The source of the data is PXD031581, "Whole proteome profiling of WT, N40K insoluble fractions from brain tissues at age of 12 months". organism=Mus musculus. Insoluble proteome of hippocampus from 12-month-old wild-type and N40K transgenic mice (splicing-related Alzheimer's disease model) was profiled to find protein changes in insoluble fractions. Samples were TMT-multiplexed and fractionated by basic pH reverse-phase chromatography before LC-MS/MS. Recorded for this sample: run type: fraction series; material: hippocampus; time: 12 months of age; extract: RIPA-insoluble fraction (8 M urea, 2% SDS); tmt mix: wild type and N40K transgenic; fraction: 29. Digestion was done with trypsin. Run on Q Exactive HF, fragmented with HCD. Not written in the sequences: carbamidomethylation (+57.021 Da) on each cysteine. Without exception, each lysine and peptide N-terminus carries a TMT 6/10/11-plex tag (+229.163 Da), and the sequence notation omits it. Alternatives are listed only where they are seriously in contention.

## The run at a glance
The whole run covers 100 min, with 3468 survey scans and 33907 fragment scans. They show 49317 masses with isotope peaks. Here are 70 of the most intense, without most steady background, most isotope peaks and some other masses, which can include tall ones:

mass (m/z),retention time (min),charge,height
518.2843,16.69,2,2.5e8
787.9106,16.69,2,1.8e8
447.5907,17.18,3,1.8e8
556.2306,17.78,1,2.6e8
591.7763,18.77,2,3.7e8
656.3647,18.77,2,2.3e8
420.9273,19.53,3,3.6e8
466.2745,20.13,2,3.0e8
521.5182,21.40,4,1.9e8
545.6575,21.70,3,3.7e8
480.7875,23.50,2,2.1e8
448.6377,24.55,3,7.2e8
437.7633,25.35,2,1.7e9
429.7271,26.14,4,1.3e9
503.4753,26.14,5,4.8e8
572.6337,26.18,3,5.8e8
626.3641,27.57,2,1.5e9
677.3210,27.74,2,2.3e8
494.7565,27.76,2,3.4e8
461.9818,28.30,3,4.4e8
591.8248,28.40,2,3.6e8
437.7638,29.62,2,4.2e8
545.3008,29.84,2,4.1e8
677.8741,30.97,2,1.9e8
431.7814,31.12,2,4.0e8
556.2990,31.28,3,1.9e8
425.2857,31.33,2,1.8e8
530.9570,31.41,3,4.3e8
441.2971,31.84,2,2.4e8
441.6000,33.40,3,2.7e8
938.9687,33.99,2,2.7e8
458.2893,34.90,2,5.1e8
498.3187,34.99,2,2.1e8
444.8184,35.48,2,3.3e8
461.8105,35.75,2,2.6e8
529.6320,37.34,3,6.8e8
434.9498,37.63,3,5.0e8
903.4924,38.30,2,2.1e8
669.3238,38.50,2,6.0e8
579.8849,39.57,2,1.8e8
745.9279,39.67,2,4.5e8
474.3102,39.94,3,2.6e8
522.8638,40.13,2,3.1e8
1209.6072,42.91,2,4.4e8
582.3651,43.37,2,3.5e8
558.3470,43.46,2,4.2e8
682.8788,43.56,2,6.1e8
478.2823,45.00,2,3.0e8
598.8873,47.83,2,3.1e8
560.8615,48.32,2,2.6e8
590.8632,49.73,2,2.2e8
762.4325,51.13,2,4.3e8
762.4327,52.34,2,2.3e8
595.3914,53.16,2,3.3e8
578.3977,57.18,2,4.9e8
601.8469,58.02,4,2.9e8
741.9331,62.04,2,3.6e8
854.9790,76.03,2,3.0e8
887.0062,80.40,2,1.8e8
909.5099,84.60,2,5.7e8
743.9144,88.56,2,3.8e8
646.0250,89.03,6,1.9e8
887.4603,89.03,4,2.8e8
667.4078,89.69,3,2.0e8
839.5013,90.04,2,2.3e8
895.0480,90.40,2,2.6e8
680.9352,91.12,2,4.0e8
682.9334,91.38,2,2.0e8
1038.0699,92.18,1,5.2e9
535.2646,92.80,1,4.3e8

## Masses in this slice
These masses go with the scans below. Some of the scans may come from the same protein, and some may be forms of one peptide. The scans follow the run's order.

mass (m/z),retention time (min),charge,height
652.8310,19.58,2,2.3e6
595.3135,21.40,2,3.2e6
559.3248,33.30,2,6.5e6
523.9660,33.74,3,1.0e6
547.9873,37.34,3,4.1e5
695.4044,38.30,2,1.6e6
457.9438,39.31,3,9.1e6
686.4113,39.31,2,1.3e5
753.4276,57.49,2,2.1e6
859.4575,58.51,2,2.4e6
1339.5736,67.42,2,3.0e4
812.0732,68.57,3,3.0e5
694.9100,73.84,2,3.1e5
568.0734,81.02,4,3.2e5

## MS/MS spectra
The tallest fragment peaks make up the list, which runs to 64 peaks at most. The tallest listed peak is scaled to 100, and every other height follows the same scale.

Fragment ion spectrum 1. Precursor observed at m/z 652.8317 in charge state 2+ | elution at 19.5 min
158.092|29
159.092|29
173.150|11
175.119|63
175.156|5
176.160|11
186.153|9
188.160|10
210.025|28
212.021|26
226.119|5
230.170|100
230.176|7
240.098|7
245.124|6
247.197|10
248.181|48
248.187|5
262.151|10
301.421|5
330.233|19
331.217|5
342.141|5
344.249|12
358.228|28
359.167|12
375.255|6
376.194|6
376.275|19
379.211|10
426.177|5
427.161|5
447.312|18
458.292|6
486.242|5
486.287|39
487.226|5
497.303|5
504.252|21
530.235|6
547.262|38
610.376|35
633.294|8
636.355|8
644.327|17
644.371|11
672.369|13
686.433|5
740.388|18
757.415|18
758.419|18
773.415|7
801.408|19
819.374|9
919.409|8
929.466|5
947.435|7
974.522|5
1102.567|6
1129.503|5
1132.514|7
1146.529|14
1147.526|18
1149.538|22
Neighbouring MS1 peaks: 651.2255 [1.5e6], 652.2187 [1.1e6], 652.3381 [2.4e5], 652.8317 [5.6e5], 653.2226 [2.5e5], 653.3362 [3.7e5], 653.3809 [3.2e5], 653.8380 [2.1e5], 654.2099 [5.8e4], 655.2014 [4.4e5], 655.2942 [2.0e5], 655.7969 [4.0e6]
Match: QQWEQNSR, 0.99
Ion assignments: 158.092 -> y1-NH3+; 159.092 -> immonium W; 175.119 -> y1+; 230.170 -> whole tag; 245.124 -> y2-NH3+; 262.151 -> y2+; 330.233 -> a1+; 358.228 -> b1+; 359.167 -> y3-NH3+; 376.194 -> y3+; 458.292 -> a2+; 486.242 -> y4-H2O+; 486.287 -> b2+; 487.226 -> y4-NH3+; 504.252 -> y4+; 633.294 -> y5+; 644.371 -> a3+; 672.369 -> b3+; 773.415 -> a4+; 801.408 -> b4+; 819.374 -> y6+; 929.466 -> b5+; 947.435 -> y7+

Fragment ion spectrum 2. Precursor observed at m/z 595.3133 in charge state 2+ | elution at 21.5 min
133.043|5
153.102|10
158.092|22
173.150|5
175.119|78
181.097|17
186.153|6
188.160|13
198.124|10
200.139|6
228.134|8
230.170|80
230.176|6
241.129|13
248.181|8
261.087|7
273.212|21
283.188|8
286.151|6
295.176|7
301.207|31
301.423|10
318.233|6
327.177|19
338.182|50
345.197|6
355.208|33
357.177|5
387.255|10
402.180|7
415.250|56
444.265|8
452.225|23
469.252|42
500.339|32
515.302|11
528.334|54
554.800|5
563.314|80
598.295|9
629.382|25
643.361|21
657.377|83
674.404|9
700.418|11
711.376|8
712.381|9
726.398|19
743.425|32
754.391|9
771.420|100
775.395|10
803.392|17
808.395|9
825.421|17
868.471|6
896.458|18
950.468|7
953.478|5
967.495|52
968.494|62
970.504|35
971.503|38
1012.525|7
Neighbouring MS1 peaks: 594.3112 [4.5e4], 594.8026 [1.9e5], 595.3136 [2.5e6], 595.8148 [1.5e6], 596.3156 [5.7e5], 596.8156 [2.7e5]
Match: ANLENPM[Oxidation]R, 0.99
Ion assignments: 158.092 -> y1-NH3+; 175.119 -> y1+; 230.170 -> whole tag; 273.212 -> a1+; 301.207 -> b1+; 355.208 -> y3-CH4SO+; 357.177 -> int(NLE); 387.255 -> a2+; 402.180 -> y3-NH3+; 415.250 -> b2+; 469.252 -> y4-CH4SO+; 500.339 -> a3+; 528.334 -> b3+; 563.314 -> parent-CH4SO++; 598.295 -> y5-CH4SO+; 629.382 -> a4+; 657.377 -> b4+; 711.376 -> y6-CH4SO+; 743.425 -> a5+; 754.391 -> b5-NH3+; 771.420 -> b5+; 825.421 -> y7-CH4SO+; 868.471 -> b6+

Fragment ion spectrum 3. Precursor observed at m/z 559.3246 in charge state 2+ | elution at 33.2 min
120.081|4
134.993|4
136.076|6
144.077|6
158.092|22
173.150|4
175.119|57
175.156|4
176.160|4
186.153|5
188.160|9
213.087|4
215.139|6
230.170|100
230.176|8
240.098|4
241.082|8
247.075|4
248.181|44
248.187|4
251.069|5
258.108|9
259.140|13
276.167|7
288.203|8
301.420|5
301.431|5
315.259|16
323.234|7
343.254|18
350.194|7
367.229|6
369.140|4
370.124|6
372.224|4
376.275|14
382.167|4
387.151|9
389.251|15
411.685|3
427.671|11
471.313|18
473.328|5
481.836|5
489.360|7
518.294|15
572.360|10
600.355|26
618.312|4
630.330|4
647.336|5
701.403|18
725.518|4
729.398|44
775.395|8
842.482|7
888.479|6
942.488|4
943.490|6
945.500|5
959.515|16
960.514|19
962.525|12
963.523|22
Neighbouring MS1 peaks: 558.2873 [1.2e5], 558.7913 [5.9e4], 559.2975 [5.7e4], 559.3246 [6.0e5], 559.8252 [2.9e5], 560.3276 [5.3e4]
Match: IQEELTR, 0.50 / LQEELTR, 0.50
Ion assignments, taking the likeliest candidate: 158.092 -> y1-NH3+; 175.119 -> y1+; 230.170 -> whole tag; 259.140 -> y2-NH3+; 276.167 -> y2+; 315.259 -> a1+; 343.254 -> b1+; 369.140 -> int(QEE-H2O); 372.224 -> y3-NH3+; 387.151 -> int(QEE); 389.251 -> y3+; 471.313 -> b2+; 518.294 -> y4+; 572.360 -> a3+; 600.355 -> b3+; 647.336 -> y5+; 701.403 -> a4+; 729.398 -> b4+; 775.395 -> y6+; 842.482 -> b5+

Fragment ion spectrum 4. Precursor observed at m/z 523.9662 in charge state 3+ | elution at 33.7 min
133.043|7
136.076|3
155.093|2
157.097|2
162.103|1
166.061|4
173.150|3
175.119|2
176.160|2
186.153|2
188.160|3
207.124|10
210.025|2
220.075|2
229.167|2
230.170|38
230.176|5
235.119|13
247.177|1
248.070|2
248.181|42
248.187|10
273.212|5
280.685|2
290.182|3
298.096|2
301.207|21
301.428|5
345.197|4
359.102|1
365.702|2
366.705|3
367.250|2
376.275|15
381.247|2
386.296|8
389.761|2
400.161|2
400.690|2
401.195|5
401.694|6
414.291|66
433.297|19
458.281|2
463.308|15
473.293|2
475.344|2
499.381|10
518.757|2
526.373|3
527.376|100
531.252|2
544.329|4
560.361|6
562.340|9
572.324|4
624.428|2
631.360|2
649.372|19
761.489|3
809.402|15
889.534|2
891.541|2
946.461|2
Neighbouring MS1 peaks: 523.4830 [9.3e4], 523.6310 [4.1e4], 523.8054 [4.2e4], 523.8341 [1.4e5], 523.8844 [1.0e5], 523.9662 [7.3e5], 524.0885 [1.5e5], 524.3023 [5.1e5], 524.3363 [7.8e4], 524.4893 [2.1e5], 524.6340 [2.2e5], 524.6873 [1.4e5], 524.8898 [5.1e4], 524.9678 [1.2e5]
Match: ALIPHCSEGK, 0.99
Ion assignments: 133.043 -> immonium C(cam); 207.124 -> int(PH-CO); 220.075 -> int(CS-CO); 230.170 -> whole tag; 235.119 -> int(PH); 248.070 -> int(CS); 273.212 -> a1+; 298.096 -> int(HC); 301.207 -> b1+; 376.275 -> y1+; 381.247 -> b5++; 386.296 -> a2+; 414.291 -> b2+; 433.297 -> y2+; 499.381 -> a3+; 527.376 -> b3+; 544.329 -> y3-H2O+; 562.340 -> y3+; 624.428 -> b4+; 631.360 -> y4-H2O+; 649.372 -> y4+; 761.489 -> b5+; 809.402 -> y5+; 946.461 -> y6+

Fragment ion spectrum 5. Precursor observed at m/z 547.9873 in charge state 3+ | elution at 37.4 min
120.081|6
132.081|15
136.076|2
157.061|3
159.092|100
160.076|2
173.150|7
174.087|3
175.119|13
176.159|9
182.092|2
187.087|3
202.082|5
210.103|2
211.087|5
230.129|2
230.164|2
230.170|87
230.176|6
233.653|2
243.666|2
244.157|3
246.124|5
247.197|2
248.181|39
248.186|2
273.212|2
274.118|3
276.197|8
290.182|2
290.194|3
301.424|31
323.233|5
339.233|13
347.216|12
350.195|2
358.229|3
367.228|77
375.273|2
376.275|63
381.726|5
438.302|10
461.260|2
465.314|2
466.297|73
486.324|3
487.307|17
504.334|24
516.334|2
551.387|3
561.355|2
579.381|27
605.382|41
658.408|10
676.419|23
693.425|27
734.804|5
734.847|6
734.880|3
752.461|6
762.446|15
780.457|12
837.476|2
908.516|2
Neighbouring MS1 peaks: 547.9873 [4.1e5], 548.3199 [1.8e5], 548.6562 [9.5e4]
Match: HVINSWATQK, 0.99
Ion assignments: 159.092 -> immonium W; 174.087 -> int(NS-CO); 202.082 -> int(NS); 230.170 -> whole tag; 233.653 -> b2++; 244.157 -> y2-NH3++; 246.124 -> int(SW-CO); 274.118 -> int(SW); 290.194 -> b3++; 339.233 -> a1+; 347.216 -> b4++; 367.228 -> b1+; 376.275 -> y1+; 381.726 -> b5-H2O++; 438.302 -> a2+; 466.297 -> b2+; 486.324 -> y2-H2O+; 487.307 -> y2-NH3+; 504.334 -> y2+; 551.387 -> a3+; 579.381 -> b3+; 605.382 -> y3+; 658.408 -> y4-H2O+; 676.419 -> y4+; 693.425 -> b4+; 752.461 -> a5+; 762.446 -> b5-H2O+; 780.457 -> b5+

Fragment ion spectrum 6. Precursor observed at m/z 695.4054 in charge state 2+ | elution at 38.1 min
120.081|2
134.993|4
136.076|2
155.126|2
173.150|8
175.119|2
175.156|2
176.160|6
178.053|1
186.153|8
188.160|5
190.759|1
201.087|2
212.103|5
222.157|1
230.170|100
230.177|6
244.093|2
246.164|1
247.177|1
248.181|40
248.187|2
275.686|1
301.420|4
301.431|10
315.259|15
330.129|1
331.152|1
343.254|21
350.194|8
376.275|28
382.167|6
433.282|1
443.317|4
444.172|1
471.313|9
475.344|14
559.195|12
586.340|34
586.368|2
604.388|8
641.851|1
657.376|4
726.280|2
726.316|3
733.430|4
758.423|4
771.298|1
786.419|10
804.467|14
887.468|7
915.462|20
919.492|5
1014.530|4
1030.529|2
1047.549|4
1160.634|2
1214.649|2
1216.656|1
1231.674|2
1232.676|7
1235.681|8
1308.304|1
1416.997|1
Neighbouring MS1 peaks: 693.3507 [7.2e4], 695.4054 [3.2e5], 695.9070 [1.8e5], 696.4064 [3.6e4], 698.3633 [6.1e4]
Match: LQDAEEVK, 0.99
Ion assignments: 201.087 -> int(AE); 230.170 -> whole tag; 244.093 -> int(QD); 315.259 -> a1+; 330.129 -> int(AEE); 343.254 -> b1+; 376.275 -> y1+; 443.317 -> a2+; 444.172 -> int(QDAE); 471.313 -> b2+; 475.344 -> y2+; 586.340 -> b3+; 604.388 -> y3+; 657.376 -> b4+; 733.430 -> y4+; 758.423 -> a5+; 786.419 -> b5+; 804.467 -> y5+; 887.468 -> a6+; 915.462 -> b6+; 919.492 -> y6+; 1014.530 -> b7+; 1030.529 -> y7-NH3+; 1047.549 -> y7+

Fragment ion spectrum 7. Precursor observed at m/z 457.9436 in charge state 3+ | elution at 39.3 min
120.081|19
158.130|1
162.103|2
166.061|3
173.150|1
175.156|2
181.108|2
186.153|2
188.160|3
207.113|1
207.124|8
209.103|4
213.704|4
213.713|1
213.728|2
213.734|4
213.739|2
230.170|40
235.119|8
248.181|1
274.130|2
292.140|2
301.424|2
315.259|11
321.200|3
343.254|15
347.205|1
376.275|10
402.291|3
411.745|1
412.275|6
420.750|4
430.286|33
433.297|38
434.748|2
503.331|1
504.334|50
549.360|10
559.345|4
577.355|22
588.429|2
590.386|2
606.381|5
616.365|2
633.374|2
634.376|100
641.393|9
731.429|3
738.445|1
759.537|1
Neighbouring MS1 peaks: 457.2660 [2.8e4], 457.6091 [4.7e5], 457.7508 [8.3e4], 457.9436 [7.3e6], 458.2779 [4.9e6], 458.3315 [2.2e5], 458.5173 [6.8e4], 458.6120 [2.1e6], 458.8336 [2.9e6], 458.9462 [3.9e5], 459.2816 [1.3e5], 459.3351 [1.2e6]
Match: ISFGPHAGK, 0.99
Ion assignments: 120.081 -> immonium F; 181.108 -> int(HA-CO); 207.124 -> int(PH-CO); 209.103 -> int(HA); 230.170 -> whole tag; 235.119 -> int(PH); 292.140 -> int(GPH); 315.259 -> a1+; 321.200 -> y4++; 343.254 -> b1+; 376.275 -> y1+; 402.291 -> a2+; 412.275 -> b2-H2O+; 430.286 -> b2+; 433.297 -> y2+; 434.748 -> b6++; 504.334 -> y3+; 549.360 -> a3+; 559.345 -> b3-H2O+; 577.355 -> b3+; 606.381 -> a4+; 616.365 -> b4-H2O+; 634.376 -> b4+; 641.393 -> y4+; 731.429 -> b5+; 738.445 -> y5+

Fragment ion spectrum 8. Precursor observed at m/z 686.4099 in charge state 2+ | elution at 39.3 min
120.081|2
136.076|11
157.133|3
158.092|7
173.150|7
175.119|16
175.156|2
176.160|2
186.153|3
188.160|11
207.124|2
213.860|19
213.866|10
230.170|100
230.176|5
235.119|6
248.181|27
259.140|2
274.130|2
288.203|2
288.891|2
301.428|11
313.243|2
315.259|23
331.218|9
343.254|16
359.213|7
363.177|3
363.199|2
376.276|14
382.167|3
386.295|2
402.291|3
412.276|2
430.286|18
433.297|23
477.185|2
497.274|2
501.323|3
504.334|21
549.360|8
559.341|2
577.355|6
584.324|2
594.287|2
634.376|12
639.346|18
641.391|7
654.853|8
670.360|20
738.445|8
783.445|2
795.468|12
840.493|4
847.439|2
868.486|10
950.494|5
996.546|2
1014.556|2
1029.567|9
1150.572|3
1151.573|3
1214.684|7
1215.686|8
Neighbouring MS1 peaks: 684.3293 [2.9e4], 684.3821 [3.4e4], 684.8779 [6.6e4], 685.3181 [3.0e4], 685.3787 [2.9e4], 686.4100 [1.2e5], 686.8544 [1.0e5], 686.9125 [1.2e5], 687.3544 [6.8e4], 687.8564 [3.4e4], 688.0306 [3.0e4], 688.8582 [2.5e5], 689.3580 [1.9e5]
Same neutral mass as scan 7, at another charge and at about the same time. Recurring here: that scan's b2+, b3+, b4+, y1+, y2+, y3+, y4+ and y5+.
Match: ISFGPHAGK, 0.99
Ion assignments: 120.081 -> immonium F; 230.170 -> whole tag; 315.259 -> a1+; 343.254 -> b1+; 363.177 -> int(GPHA); 376.276 -> y1+; 402.291 -> a2+; 412.276 -> b2-H2O+; 430.286 -> b2+; 433.297 -> y2+; 504.334 -> y3+; 549.360 -> a3+; 559.341 -> b3-H2O+; 577.355 -> b3+; 634.376 -> b4+; 641.391 -> y4+; 738.445 -> y5+; 795.468 -> y6+; 840.493 -> a6+; 868.486 -> b6+; 996.546 -> b8+; 1029.567 -> y8+

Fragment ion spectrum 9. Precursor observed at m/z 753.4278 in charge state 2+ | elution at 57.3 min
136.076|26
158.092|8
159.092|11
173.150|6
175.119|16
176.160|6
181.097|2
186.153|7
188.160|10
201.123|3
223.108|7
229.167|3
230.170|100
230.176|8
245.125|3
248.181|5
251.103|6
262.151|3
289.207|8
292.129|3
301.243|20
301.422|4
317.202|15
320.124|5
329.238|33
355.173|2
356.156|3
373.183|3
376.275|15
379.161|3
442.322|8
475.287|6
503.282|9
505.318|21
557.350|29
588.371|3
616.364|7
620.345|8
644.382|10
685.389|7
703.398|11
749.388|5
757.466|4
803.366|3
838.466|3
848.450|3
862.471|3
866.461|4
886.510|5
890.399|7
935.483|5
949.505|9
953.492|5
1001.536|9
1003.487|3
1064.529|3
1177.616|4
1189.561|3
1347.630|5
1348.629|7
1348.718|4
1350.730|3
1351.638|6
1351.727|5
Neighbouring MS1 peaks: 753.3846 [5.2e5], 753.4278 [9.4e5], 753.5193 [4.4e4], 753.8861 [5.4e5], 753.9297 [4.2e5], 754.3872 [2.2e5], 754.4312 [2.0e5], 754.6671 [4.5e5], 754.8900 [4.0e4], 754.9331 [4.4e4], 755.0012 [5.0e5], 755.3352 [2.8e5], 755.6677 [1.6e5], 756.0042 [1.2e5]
Match: VIDSLEDEK, 0.99
Ion assignments: 230.170 -> whole tag; 301.243 -> a1+; 329.238 -> b1+; 376.275 -> y1+; 442.322 -> b2+; 505.318 -> y2+; 557.350 -> b3+; 620.345 -> y3+; 644.382 -> b4+; 749.388 -> y4+; 757.466 -> b5+; 862.471 -> y5+; 886.510 -> b6+; 949.505 -> y6+; 1001.536 -> b7+; 1064.529 -> y7+; 1177.616 -> y8+
Likely interfering peptide: SWLSYSYQSR/2 at m/z 753.38, with 175.119 -> y1+; 262.151 -> y2+; 503.282 -> b2+; 616.364 -> b3+; 703.398 -> b4+; 803.366 -> y6+; 866.461 -> b5+; 890.399 -> y7+; 953.492 -> b6+; 1003.487 -> y8+; 1189.561 -> y9+

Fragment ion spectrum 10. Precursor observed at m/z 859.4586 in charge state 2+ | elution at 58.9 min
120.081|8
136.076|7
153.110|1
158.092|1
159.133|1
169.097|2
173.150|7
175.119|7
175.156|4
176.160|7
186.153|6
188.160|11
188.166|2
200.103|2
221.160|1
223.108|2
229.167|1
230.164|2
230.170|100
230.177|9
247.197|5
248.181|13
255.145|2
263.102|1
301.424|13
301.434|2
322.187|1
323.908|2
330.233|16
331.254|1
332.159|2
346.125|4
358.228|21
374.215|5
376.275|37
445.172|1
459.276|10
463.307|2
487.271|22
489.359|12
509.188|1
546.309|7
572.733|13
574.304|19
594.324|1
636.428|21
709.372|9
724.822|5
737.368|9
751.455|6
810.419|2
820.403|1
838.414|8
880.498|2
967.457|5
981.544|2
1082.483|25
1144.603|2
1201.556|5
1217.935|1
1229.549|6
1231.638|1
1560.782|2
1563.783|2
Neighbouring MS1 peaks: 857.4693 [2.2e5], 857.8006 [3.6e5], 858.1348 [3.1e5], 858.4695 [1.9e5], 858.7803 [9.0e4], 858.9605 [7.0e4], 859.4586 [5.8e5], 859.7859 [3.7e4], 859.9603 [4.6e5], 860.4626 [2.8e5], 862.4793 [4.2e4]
Match: QESYTEDFIK, 0.99
Ion assignments: 120.081 -> immonium F; 136.076 -> immonium Y; 230.170 -> whole tag; 263.102 -> int(DF); 330.233 -> a1+; 346.125 -> int(TED); 358.228 -> b1+; 376.275 -> y1+; 459.276 -> a2+; 487.271 -> b2+; 489.359 -> y2+; 509.188 -> int(YTED); 546.309 -> a3+; 574.304 -> b3+; 636.428 -> y3+; 709.372 -> a4+; 737.368 -> b4+; 751.455 -> y4+; 810.419 -> a5+; 820.403 -> b5-H2O+; 838.414 -> b5+; 880.498 -> y5+; 967.457 -> b6+; 981.544 -> y6+; 1082.483 -> b7+; 1144.603 -> y7+; 1201.556 -> a8+; 1229.549 -> b8+; 1231.638 -> y8+

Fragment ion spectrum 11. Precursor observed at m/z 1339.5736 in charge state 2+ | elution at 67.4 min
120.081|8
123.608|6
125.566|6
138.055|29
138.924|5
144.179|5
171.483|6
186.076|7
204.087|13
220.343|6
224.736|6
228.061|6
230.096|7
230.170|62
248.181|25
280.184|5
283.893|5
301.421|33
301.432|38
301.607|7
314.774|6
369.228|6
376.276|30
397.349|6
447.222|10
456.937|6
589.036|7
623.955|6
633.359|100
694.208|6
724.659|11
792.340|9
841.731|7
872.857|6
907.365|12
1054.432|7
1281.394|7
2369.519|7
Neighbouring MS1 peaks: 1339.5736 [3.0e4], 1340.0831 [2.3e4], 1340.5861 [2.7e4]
Match: GCTEDDFCTNPCFPDPCK, 0.90
Ion assignments: 120.081 -> immonium F; 230.170 -> whole tag; 376.276 -> y1+; 447.222 -> b2+; 633.359 -> y3+; 792.340 -> b5+; 907.365 -> b6+; 1054.432 -> b7+

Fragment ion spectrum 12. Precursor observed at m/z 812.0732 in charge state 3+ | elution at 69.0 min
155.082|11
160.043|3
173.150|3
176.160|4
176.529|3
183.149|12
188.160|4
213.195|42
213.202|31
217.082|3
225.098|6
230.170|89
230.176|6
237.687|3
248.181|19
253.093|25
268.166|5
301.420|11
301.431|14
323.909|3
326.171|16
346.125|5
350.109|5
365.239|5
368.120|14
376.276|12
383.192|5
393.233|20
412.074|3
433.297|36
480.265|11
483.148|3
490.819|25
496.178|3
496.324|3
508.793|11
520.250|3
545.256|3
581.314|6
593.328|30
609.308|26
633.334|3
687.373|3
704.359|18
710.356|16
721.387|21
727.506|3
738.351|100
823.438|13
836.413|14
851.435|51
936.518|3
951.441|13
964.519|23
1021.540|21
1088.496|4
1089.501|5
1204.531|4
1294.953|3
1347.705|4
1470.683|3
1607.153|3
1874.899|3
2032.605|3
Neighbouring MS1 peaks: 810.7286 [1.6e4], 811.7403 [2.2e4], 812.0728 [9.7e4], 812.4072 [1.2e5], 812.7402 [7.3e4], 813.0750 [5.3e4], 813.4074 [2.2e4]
Match: YSEEILGPLDHDDQCGK, 0.99
Ion assignments: 155.082 -> int(GP); 217.082 -> int(SE); 225.098 -> int(DH-CO); 230.170 -> whole tag; 253.093 -> int(DH); 268.166 -> int(LGP); 326.171 -> int(PLD); 346.125 -> int(SEE); 365.239 -> a1+; 368.120 -> int(DHD); 376.276 -> y1+; 383.192 -> int(GPLD); 393.233 -> b1+; 433.297 -> y2+; 480.265 -> b2+; 483.148 -> int(DHDD); 496.178 -> int(HDDQ); 581.314 -> a3+; 593.328 -> y3+; 609.308 -> b3+; 704.359 -> y4-NH3+; 710.356 -> a4+; 721.387 -> y4+; 738.351 -> b4+; 823.438 -> a5+; 836.413 -> y5+; 851.435 -> b5+; 936.518 -> a6+; 951.441 -> y6+; 964.519 -> b6+; 1021.540 -> b7+; 1088.496 -> y7+; 1089.501 -> y7+ M+1; 1470.683 -> y11+

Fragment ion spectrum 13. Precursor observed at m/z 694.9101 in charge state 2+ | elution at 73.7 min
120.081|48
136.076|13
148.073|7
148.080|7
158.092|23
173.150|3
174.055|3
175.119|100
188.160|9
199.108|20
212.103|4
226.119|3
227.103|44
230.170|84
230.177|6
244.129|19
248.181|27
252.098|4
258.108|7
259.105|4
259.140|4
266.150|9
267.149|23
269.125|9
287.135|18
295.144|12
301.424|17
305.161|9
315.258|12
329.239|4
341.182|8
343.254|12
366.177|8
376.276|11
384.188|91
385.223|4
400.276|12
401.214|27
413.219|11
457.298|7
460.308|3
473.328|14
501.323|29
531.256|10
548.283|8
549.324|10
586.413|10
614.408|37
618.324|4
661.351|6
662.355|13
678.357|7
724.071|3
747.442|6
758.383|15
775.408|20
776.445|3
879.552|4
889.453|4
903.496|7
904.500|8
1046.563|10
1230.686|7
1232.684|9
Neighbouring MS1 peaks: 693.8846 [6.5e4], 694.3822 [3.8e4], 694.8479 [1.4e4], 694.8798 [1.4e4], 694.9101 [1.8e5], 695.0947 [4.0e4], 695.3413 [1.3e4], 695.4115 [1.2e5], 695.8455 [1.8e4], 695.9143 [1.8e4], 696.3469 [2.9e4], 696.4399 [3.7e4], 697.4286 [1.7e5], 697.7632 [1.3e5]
Match: LGTLPPAFSTR, 0.99
Ion assignments: 120.081 -> immonium F; 158.092 -> y1-NH3+; 175.119 -> y1+; 230.170 -> whole tag; 259.140 -> y2-NH3+; 266.150 -> int(PPA); 315.258 -> a1+; 343.254 -> b1+; 400.276 -> b2+; 413.219 -> int(PPAF); 473.328 -> a3+; 501.323 -> b3+; 586.413 -> a4+; 614.408 -> b4+; 678.357 -> y6+; 758.383 -> y7-NH3+; 775.408 -> y7+; 879.552 -> b7+; 1046.563 -> y10+

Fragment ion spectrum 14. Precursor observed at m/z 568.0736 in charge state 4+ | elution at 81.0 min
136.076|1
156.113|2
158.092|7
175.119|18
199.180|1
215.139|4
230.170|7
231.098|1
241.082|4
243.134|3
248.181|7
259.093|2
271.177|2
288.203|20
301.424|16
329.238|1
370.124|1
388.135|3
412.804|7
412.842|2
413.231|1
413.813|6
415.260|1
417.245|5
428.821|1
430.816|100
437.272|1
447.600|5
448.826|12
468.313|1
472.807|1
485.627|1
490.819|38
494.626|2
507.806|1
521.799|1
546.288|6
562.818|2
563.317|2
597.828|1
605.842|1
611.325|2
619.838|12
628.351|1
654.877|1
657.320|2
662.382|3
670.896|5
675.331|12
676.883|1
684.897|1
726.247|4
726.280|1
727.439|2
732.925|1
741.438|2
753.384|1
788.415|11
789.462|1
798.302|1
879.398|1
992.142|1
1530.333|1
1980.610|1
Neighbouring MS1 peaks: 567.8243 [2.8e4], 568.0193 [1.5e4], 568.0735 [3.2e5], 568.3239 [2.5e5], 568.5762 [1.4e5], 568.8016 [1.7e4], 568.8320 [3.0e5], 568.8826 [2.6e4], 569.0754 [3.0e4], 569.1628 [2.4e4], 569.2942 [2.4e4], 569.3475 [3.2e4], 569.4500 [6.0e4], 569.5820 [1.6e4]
Match: VRELERENLLLEEELR, 0.99
Ion assignments: 158.092 -> y1-NH3+; 175.119 -> y1+; 230.170 -> whole tag; 271.177 -> y2-NH3+; 288.203 -> y2+; 329.238 -> b1+; 370.124 -> int(EEE-H2O); 388.135 -> int(EEE); 417.245 -> y3+; 468.313 -> b2-NH3+; 494.626 -> b10+++; 546.288 -> y4+; 562.818 -> b7-NH3++; 563.317 -> b7-NH3++ M+1; 619.838 -> b8-NH3++; 628.351 -> b8++; 657.320 -> y5-H2O+; 675.331 -> y5+; 684.897 -> b9++; 732.925 -> b10-NH3++; 741.438 -> b10++; 788.415 -> y6+; 789.462 -> b11-NH3++

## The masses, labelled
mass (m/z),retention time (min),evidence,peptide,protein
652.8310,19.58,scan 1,QQWEQNSR,Tchp
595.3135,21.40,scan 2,ANLENPM[Oxidation]R,Pdhx
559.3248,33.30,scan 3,IQEELTR (I or L uncertain),Kif5c (or a close relative)
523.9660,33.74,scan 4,ALIPHCSEGK,Endod1
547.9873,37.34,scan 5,HVINSWATQK,Tchp
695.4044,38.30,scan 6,LQDAEEVK,Kif5c
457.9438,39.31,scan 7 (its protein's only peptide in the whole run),ISFGPHAGK,Rpl14 (rests on one peptide)
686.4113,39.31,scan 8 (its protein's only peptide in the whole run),ISFGPHAGK,Rpl14 (rests on one peptide)
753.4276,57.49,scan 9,VIDSLEDEK,Synm
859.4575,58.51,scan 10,QESYTEDFIK,Mrps9
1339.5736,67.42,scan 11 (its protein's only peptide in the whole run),GCTEDDFCTNPCFPDPCK,Slc30a1 (rests on one peptide)
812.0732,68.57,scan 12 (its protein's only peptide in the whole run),YSEEILGPLDHDDQCGK,Plxna4 (rests on one peptide)
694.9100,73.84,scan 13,LGTLPPAFSTR,Snd1
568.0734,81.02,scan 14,VRELERENLLLEEELR,Synm

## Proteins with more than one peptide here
- Scans 1 and 5: 2 peptides of Trichoplein keratin filament-binding protein (Tchp, Q3TVW5). These scans cover residues 31-38 and 160-169 of its 497 residues.
- Scans 3 and 6: 2 peptides of Kinesin heavy chain isoform 5C (Kif5c, P28738). These scans cover residues 465-471 and 692-699 of its 956 residues. 1 of the peptides could also come from a close relative.
- Scans 9 and 14: 2 peptides of Synemin (Synm, Q70IV5). These scans cover residues 29-44 and 272-280 of its 1561 residues.